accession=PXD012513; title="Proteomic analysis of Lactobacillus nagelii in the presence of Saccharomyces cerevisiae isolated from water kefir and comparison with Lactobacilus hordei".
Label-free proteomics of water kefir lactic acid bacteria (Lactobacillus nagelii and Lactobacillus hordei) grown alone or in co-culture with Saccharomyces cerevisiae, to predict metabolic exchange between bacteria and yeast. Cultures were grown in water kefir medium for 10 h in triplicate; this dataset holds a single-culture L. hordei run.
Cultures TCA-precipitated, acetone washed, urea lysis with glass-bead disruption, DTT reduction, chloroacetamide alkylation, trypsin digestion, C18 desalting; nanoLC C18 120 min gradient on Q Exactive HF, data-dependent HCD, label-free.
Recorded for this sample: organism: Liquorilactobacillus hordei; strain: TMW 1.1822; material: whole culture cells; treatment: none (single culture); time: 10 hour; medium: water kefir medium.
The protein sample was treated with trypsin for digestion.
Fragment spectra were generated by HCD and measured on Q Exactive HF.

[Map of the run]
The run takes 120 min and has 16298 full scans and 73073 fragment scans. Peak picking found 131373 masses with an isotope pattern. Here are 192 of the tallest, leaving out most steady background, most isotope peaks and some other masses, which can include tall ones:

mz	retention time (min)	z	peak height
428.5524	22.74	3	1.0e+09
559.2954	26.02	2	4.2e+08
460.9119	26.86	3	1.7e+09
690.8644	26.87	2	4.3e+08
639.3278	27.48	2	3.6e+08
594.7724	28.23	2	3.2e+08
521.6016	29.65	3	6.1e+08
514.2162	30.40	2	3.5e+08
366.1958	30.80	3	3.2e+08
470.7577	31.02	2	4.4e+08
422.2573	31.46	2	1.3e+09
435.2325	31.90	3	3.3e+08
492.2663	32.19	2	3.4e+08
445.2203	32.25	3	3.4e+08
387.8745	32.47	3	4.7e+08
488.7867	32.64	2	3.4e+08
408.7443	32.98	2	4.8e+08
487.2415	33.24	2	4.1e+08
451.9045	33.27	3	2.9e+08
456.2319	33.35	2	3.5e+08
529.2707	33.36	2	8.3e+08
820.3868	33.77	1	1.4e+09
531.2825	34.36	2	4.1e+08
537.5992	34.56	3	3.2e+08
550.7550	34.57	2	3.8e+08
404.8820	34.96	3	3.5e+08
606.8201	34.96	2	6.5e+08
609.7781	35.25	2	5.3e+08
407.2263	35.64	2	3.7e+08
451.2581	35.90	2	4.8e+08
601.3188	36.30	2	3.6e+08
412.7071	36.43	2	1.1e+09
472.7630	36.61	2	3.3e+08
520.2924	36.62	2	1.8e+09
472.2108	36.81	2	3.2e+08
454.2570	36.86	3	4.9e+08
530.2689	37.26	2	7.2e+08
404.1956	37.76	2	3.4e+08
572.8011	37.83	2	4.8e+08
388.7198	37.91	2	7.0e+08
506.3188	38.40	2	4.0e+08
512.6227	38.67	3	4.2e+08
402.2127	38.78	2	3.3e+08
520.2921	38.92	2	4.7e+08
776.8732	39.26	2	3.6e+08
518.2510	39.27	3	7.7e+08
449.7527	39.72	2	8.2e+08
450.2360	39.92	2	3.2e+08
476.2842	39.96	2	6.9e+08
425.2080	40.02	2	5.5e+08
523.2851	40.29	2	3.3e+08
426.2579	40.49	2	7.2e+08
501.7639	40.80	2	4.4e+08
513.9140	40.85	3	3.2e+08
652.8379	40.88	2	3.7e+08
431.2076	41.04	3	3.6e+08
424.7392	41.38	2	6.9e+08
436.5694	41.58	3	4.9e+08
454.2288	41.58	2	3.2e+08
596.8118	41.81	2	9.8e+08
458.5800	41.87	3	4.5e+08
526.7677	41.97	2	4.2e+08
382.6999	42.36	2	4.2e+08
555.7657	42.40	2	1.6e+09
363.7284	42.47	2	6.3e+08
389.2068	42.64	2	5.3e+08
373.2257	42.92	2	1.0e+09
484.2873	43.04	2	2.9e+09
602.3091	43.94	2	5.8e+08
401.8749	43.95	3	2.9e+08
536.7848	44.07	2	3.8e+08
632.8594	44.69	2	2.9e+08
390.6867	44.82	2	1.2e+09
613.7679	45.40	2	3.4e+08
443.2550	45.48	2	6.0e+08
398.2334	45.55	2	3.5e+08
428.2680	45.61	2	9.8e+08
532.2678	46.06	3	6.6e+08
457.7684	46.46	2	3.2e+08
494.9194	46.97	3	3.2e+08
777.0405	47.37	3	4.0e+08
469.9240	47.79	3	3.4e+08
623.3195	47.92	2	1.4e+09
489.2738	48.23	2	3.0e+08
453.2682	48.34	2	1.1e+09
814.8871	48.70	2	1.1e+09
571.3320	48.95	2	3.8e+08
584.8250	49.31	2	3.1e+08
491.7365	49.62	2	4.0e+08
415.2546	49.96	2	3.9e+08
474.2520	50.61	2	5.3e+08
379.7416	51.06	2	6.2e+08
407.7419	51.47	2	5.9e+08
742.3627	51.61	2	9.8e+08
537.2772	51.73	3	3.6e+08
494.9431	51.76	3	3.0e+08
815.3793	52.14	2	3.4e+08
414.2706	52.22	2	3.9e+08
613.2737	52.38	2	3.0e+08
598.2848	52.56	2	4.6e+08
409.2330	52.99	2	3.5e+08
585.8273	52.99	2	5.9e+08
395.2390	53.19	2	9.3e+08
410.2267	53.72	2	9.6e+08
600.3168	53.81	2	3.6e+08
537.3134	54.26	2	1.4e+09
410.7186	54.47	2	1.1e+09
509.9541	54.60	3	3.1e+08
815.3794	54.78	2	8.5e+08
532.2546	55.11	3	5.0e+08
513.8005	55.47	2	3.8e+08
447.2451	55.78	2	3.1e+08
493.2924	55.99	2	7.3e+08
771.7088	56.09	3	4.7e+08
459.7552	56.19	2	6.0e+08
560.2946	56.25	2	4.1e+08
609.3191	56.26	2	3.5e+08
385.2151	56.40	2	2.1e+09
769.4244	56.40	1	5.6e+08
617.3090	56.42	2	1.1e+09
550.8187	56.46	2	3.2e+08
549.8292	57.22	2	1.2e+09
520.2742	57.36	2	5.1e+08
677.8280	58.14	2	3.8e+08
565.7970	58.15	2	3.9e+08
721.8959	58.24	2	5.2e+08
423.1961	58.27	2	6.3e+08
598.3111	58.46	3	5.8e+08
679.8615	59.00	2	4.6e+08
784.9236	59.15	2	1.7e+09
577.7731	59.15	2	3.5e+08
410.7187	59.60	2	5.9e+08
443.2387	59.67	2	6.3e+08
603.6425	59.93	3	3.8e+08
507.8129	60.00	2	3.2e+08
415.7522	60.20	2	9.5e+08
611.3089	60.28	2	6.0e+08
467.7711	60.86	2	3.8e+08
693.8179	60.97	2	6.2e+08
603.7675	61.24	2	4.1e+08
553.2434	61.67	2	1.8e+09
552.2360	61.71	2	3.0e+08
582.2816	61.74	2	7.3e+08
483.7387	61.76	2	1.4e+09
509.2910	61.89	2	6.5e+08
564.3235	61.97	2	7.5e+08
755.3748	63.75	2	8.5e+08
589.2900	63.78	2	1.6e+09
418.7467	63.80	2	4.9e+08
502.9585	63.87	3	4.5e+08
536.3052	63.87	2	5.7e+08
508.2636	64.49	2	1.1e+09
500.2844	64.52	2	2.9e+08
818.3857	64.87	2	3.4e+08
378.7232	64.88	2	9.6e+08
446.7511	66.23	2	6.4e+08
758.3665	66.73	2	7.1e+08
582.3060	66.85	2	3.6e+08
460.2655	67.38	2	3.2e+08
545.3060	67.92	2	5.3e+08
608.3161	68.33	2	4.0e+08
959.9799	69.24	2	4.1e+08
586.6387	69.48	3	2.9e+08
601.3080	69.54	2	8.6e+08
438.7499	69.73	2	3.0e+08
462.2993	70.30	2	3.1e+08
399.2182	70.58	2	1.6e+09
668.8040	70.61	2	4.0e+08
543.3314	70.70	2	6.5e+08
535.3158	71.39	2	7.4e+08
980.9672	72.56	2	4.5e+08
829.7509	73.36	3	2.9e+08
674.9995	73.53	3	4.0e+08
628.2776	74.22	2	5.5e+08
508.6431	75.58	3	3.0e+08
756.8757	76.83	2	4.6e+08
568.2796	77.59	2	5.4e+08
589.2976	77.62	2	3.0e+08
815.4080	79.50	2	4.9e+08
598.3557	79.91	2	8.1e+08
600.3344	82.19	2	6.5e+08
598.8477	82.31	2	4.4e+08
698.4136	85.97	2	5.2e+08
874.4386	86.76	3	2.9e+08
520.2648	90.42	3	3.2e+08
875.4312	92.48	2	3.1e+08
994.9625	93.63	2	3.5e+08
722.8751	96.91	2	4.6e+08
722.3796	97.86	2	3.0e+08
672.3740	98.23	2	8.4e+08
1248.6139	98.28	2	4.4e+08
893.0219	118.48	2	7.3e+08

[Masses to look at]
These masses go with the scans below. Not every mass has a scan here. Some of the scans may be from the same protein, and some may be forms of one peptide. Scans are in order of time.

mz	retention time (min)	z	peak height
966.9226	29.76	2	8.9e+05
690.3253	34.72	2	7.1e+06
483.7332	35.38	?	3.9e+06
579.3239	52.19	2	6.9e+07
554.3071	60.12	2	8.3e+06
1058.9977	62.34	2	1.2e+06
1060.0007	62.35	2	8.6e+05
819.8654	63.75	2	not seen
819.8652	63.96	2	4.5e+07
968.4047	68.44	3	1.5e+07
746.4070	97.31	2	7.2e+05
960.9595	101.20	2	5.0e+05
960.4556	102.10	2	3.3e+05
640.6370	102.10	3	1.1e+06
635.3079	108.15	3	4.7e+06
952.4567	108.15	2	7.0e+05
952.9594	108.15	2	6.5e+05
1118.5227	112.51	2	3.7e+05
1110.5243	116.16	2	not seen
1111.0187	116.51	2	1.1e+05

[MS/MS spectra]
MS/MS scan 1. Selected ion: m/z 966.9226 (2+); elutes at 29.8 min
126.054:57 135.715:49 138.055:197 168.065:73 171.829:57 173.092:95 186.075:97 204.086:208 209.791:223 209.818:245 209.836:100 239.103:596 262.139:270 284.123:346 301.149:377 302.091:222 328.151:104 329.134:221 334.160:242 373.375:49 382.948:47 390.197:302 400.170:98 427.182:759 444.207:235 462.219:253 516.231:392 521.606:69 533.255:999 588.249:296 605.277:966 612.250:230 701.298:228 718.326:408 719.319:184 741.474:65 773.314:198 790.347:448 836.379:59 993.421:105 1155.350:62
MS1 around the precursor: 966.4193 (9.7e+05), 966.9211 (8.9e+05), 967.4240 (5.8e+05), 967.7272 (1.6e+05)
Peptide: no peptide assigned

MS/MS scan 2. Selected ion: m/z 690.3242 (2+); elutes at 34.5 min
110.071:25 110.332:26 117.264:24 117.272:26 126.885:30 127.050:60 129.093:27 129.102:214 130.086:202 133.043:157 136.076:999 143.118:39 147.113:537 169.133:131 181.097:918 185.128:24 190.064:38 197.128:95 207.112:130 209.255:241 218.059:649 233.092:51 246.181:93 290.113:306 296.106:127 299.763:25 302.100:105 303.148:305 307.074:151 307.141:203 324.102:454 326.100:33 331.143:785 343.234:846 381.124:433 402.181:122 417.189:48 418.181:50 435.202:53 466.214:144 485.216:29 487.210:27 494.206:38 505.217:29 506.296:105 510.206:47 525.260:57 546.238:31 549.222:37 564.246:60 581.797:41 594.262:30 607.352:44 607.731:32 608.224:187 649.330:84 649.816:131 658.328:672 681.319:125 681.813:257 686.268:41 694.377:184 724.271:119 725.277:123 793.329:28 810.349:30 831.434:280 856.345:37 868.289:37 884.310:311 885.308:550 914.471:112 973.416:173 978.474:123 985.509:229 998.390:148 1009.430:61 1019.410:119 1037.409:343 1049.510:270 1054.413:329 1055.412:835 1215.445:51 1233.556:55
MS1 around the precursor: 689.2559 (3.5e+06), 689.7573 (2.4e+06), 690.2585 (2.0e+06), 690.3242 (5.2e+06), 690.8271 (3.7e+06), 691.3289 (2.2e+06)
Peptide: unidentified

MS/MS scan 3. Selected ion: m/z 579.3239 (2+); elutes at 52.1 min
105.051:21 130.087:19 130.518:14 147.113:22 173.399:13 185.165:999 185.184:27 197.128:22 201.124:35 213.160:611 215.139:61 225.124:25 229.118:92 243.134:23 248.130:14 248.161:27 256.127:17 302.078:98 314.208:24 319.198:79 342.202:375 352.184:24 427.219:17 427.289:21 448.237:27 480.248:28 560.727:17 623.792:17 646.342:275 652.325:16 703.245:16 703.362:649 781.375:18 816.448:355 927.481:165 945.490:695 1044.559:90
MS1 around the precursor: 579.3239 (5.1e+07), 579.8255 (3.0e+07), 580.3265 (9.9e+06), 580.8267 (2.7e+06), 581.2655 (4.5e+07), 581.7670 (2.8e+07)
Peptide: IVELGPTEATK - very high, 99%
Ions assigned: 130.087 [y1-NH3], 147.113 [y1], 185.165 [a2], 201.124 [internal-VE-CO], 213.160 [b2], 215.139 [internal-EL-CO], 225.124 [internal-EL-H2O], 229.118 [internal-VE], 243.134 [internal-EL], 248.161 [y2], 256.127 [internal-GPT], 314.208 [a3], 319.198 [y3], 342.202 [b3], 352.184 [y7^2], 448.237 [y4], 646.342 [y6], 703.362 [y7], 816.448 [y8], 927.481 [y9-H2O], 945.490 [y9], 1044.559 [y10]

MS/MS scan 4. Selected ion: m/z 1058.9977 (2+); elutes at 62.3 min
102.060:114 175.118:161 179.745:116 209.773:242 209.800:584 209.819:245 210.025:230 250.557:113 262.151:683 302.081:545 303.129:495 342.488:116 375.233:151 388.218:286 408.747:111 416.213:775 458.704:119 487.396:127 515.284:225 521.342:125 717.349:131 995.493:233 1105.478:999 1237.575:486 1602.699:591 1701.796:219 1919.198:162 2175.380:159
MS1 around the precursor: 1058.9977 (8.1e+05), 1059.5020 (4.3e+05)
Peptide: TSNIVSDYNQSNQYQISR - very high, 99%
Ions assigned: 175.118 [y1], 262.151 [y2], 303.129 [b3], 375.233 [y3], 388.218 [a4], 416.213 [b4], 515.284 [b5], 717.349 [b7], 995.493 [y8], 1105.478 [b10-NH3], 1237.575 [y10], 1602.699 [y13], 1701.796 [y14]

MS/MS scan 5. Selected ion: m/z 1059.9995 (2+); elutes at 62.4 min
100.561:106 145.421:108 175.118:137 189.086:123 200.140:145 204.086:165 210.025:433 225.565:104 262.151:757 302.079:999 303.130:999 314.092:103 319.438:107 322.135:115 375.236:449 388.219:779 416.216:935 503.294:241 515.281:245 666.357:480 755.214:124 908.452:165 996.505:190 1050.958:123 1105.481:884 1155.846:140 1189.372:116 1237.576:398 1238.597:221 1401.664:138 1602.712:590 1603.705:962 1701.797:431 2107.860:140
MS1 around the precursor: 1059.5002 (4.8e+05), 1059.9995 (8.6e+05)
Peptide: TSNIVSDYNQSNQYQISR with an M+2 precursor - very high, 99%
Ions assigned: 175.118 [y1], 189.086 [b2], 262.151 [y2], 303.130 [b3], 375.236 [y3], 388.219 [a4], 416.216 [b4], 503.294 [y4], 515.281 [b5], 666.357 [y5], 908.452 [y7], 1105.481 [b10-NH3], 1237.576 [y10], 1602.712 [y13], 1603.705 [y13 isotope], 1701.797 [y14]

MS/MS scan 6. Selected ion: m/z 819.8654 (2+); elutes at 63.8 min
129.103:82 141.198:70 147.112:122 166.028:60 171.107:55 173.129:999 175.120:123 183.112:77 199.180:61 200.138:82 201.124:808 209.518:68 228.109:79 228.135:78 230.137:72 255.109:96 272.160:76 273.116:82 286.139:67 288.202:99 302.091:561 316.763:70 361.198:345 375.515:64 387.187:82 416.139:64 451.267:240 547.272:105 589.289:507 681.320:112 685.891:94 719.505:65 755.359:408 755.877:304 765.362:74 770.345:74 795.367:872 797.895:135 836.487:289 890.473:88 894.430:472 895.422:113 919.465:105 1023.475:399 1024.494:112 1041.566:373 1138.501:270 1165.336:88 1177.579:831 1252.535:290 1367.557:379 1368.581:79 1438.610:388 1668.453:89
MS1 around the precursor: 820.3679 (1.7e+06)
Peptide: SLADNDEVNDDYLR - very high, 99%
Ions assigned: 173.129 [a2], 175.120 [y1], 183.112 [b2-H2O], 201.124 [b2], 272.160 [b3], 288.202 [y2], 387.187 [b4], 416.139 [internal-ADND], 451.267 [y3], 681.320 [y5], 795.367 [y6], 894.430 [y7], 1023.475 [y8], 1138.501 [y9], 1252.535 [y10], 1367.557 [y11], 1438.610 [y12]

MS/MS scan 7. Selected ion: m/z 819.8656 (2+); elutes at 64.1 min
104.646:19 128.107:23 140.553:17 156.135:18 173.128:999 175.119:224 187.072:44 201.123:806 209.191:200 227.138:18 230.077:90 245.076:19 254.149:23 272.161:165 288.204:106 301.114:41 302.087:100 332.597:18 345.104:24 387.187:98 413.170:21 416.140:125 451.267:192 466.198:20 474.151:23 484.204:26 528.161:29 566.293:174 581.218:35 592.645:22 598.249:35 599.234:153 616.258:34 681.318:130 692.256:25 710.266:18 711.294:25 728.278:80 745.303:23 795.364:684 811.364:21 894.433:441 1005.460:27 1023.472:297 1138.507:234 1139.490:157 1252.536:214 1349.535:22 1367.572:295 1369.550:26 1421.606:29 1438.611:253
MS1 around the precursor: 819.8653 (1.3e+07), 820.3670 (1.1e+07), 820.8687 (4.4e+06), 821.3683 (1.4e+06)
Same precursor as scan 6 and at about the same time. Shared peaks include that scan's y5, y6, y7, y8, y9, y10, y11 and y12.
Peptide: SLADNDEVNDDYLR - very high, 99%
Ions assigned: 173.128 [a2], 175.119 [y1], 187.072 [internal-AD], 201.123 [b2], 230.077 [internal-DN], 245.076 [internal-DE], 254.149 [b3-H2O], 272.161 [b3], 288.204 [y2], 301.114 [internal-ADN], 345.104 [internal-DND], 387.187 [b4], 416.140 [internal-ADND], 451.267 [y3], 474.151 [internal-DNDE], 484.204 [b5-NH3], 566.293 [y4], 598.249 [b6-H2O], 599.234 [b6-NH3], 616.258 [b6], 681.318 [y5], 711.294 [y12-NH3^2], 728.278 [b7-NH3], 745.303 [b7], 795.364 [y6], 894.433 [y7], 1005.460 [y8-H2O], 1023.472 [y8], 1138.507 [y9], 1252.536 [y10], 1367.572 [y11], 1438.611 [y12]

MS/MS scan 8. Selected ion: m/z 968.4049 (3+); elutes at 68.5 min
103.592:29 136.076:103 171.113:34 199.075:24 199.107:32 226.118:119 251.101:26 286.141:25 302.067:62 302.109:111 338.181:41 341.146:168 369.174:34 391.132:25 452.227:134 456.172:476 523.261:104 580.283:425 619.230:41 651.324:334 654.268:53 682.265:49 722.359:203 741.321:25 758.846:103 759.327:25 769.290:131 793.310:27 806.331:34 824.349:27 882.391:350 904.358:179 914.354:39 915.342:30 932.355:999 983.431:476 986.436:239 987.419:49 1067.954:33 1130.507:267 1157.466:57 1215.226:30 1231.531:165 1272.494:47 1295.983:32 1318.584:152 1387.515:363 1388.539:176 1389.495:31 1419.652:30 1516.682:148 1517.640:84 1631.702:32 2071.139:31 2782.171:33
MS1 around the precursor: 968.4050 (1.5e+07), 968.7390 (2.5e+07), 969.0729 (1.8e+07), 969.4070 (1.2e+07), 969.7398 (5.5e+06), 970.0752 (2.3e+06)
Peptide: no confident match

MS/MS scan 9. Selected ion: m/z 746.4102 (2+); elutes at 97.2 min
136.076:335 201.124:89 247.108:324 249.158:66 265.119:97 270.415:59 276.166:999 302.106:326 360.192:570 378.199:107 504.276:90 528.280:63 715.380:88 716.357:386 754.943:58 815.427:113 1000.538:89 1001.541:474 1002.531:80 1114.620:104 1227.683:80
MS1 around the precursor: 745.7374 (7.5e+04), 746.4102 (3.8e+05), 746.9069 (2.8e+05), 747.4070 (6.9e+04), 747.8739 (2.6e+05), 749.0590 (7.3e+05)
Peptide: YTLISVVPDIDTR - high, 90%
Ions assigned: 136.076 [immonium Y], 201.124 [internal-IS], 247.108 [b2-H2O], 265.119 [b2], 276.166 [y2], 360.192 [b3-H2O], 378.199 [b3], 504.276 [y4], 716.357 [y6], 815.427 [y7], 1001.541 [y9], 1114.620 [y10], 1227.683 [y11]

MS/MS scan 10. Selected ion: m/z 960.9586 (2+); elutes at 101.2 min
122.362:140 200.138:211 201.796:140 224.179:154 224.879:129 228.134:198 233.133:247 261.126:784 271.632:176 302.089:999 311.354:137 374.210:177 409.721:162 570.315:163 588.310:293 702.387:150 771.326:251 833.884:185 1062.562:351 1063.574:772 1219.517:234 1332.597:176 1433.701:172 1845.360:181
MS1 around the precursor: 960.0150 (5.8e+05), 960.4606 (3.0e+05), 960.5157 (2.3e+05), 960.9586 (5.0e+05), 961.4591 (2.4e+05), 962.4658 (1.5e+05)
Peptide: M[Oxidation]LLDVIDAYVHNDEEK with an M+1 precursor - high, 90%
Ions assigned: 233.133 [a2], 261.126 [b2], 374.210 [b3], 588.310 [b5], 771.326 [y6], 1219.517 [y10], 1332.597 [y11]

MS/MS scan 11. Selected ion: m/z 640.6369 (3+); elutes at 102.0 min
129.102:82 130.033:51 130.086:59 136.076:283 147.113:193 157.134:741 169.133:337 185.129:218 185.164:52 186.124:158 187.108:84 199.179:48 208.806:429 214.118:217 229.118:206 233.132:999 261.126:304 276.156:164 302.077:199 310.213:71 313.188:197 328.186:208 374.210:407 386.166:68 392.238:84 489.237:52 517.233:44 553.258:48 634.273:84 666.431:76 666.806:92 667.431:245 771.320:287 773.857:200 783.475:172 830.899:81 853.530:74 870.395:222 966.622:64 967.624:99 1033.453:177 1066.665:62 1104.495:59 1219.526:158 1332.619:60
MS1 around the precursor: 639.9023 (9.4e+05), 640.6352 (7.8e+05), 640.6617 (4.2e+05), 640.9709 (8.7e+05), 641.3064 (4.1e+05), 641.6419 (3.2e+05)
Peptide: M[Oxidation]LLDVIDAYVHNDEEK - very high, 99%
Ions assigned: 129.102 [y1-H2O], 130.086 [y1-NH3], 136.076 [immonium Y], 147.113 [y1], 229.118 [internal-LD], 233.132 [a2], 261.126 [b2], 276.156 [y2], 310.213 [b3-CH4SO], 328.186 [internal-LDV], 374.210 [b3], 386.166 [y6^2], 489.237 [b4], 517.233 [y8^2], 634.273 [y5], 666.806 [y11^2], 771.320 [y6], 773.857 [y13^2], 870.395 [y7], 1033.453 [y8], 1104.495 [y9], 1219.526 [y10], 1332.619 [y11]

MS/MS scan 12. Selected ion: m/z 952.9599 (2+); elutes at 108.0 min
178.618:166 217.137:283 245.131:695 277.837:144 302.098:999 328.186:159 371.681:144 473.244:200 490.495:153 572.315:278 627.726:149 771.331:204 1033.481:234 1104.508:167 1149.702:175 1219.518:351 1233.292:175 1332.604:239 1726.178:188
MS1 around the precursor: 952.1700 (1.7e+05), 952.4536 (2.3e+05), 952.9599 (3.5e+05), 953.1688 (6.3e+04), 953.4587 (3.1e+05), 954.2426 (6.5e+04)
Peptide: MLLDVIDAYVHNDEEK with an M+1 precursor - high, 90%
Ions assigned: 217.137 [a2], 245.131 [b2], 328.186 [internal-LDV], 473.244 [b4], 572.315 [b5], 771.331 [y6], 1104.508 [y9], 1219.518 [y10], 1332.604 [y11]

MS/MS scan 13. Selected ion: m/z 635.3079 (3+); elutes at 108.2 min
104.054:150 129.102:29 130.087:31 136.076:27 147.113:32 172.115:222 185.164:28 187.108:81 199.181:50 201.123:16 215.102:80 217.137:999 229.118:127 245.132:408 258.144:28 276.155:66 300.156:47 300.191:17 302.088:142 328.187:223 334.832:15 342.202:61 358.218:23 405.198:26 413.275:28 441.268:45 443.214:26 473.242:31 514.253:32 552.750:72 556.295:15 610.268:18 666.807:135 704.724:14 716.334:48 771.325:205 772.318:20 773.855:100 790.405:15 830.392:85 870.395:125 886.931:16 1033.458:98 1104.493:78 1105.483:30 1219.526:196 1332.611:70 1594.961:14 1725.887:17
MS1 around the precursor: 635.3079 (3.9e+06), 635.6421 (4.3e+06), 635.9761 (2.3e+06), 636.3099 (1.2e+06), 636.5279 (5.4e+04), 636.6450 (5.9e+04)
Compared with scan 11, this peptide measures about 15.99 Da lighter. Recurring here: that scan's y6, y7, y8, y9, y10, y11, y11^2 and y13^2. Shifted by that mass: that scan's b2 to 245.132, b3 to 358.218, b4 to 473.242.
Peptide: MLLDVIDAYVHNDEEK - very high, 99%
Ions assigned: 104.054 [immonium M], 129.102 [y1-H2O], 130.087 [y1-NH3], 136.076 [immonium Y], 147.113 [y1], 187.108 [internal-DV-CO], 201.123 [internal-LD-CO], 215.102 [internal-DV], 217.137 [a2], 229.118 [internal-LD], 245.132 [b2], 258.144 [y2-H2O], 276.155 [y2], 300.156 [internal-IDA], 328.187 [internal-LDV], 342.202 [internal-LLD], 358.218 [b3], 405.198 [y3], 441.268 [internal-LLDV], 443.214 [internal-DVID], 473.242 [b4], 552.750 [y9^2], 610.268 [y10^2], 666.807 [y11^2], 716.334 [y12^2], 771.325 [y6], 773.855 [y13^2], 830.392 [y14^2], 870.395 [y7], 886.931 [y15^2], 1033.458 [y8], 1104.493 [y9], 1219.526 [y10], 1332.611 [y11]

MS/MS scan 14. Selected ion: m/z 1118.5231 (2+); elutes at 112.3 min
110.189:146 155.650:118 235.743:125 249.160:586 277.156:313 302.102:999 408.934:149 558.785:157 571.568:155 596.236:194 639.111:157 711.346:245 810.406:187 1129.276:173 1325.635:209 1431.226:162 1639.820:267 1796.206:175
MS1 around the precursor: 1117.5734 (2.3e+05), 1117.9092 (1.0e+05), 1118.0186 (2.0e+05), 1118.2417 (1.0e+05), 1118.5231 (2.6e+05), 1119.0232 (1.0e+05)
Peptide: M[Oxidation]GDYITNVSEWIVYTNTGR with an M+1 precursor - low, 60%
Ions assigned: 596.236 [b5], 711.346 [y6], 810.406 [y7], 1325.635 [y11], 1639.820 [y14]

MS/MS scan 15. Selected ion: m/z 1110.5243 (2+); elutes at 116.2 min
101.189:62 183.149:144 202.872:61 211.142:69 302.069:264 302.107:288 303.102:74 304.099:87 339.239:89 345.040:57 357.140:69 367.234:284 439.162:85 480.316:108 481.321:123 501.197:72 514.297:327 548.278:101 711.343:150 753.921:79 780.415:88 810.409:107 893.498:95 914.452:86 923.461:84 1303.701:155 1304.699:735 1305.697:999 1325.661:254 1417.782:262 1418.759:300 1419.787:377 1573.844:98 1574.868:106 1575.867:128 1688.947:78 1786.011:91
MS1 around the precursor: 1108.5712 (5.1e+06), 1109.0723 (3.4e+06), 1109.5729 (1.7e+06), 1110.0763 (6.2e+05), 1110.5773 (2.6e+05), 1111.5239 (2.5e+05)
Peptide: MGDYITNVSEWIVYTNTGR with an M+1 precursor - high, 85%
Ions assigned: 304.099 [b3], 548.278 [y5], 711.343 [y6], 810.409 [y7], 1325.661 [y11]

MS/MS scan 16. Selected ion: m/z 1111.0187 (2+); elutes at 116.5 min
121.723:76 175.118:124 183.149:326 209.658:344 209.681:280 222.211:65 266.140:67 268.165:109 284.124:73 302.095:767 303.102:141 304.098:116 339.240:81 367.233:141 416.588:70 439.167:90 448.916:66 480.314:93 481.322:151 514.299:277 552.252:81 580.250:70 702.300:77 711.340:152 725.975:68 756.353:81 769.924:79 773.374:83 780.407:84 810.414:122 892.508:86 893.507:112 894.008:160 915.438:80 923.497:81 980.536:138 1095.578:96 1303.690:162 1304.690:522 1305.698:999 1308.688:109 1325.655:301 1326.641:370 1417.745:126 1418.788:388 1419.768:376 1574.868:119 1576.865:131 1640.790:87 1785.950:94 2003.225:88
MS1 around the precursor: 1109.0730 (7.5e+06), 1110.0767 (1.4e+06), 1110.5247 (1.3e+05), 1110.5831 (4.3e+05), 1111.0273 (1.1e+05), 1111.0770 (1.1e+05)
Peptide: MGDYITN[Deamidated]VSEWIVYTNTGR with an M+1 precursor - high, 85%
Ions assigned: 175.118 [y1], 304.098 [b3], 552.252 [a5], 580.250 [b5], 711.340 [y6], 810.414 [y7], 923.497 [y8], 1325.655 [y11], 1640.790 [y14]

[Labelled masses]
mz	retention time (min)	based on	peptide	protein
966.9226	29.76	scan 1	no label	-
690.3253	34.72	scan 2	no label	-
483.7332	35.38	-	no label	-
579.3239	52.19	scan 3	IVELGPTEATK	Phosphate-specific transport system accessory protein PhoU (A0A3Q8CMB7)
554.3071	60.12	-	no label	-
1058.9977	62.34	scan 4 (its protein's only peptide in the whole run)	TSNIVSDYNQSNQYQISR	Oligosaccharide repeat unit polymerase (A0A3S6QND7) (rests on one peptide)
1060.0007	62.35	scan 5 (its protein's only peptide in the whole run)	TSNIVSDYNQSNQYQISR with an M+2 precursor	Oligosaccharide repeat unit polymerase (A0A3S6QND7) (rests on one peptide)
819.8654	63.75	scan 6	SLADNDEVNDDYLR	Phosphate-specific transport system accessory protein PhoU (A0A3Q8CMB7)
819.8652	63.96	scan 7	SLADNDEVNDDYLR	Phosphate-specific transport system accessory protein PhoU (A0A3Q8CMB7)
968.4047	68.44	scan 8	no label	-
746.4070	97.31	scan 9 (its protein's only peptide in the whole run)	YTLISVVPDIDTR	2-Cys peroxiredoxin (A0A3S6QYD3) (rests on one peptide)
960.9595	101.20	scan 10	M[Oxidation]LLDVIDAYVHNDEEK with an M+1 precursor	Phosphate-specific transport system accessory protein PhoU (A0A3Q8CMB7)
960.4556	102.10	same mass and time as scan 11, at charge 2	M[Oxidation]LLDVIDAYVHNDEEK	Phosphate-specific transport system accessory protein PhoU (A0A3Q8CMB7)
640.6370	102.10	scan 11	M[Oxidation]LLDVIDAYVHNDEEK	Phosphate-specific transport system accessory protein PhoU (A0A3Q8CMB7)
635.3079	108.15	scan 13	MLLDVIDAYVHNDEEK	Phosphate-specific transport system accessory protein PhoU (A0A3Q8CMB7)
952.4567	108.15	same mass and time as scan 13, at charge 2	MLLDVIDAYVHNDEEK	Phosphate-specific transport system accessory protein PhoU (A0A3Q8CMB7)
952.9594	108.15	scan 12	MLLDVIDAYVHNDEEK with an M+1 precursor	Phosphate-specific transport system accessory protein PhoU (A0A3Q8CMB7)
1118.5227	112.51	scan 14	M[Oxidation]GDYITNVSEWIVYTNTGR with an M+1 precursor (uncertain)	Phosphate-specific transport system accessory protein PhoU (A0A3Q8CMB7), if the peptide is right
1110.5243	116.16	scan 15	MGDYITNVSEWIVYTNTGR with an M+1 precursor	Phosphate-specific transport system accessory protein PhoU (A0A3Q8CMB7)
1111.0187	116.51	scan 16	MGDYITN[Deamidated]VSEWIVYTNTGR with an M+1 precursor	Phosphate-specific transport system accessory protein PhoU (A0A3Q8CMB7)

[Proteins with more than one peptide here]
- Scans 3, 6, 7, 10, 11, 12, 13, 15 and 16: 4 peptides of Phosphate-specific transport system accessory protein PhoU (BSQ49_08555, A0A3Q8CMB7, Liquorilactobacillus hordei). These scans cover residues 130-145, 148-161 and 194-223 of its 225 residues. Scan 14 may belong here too.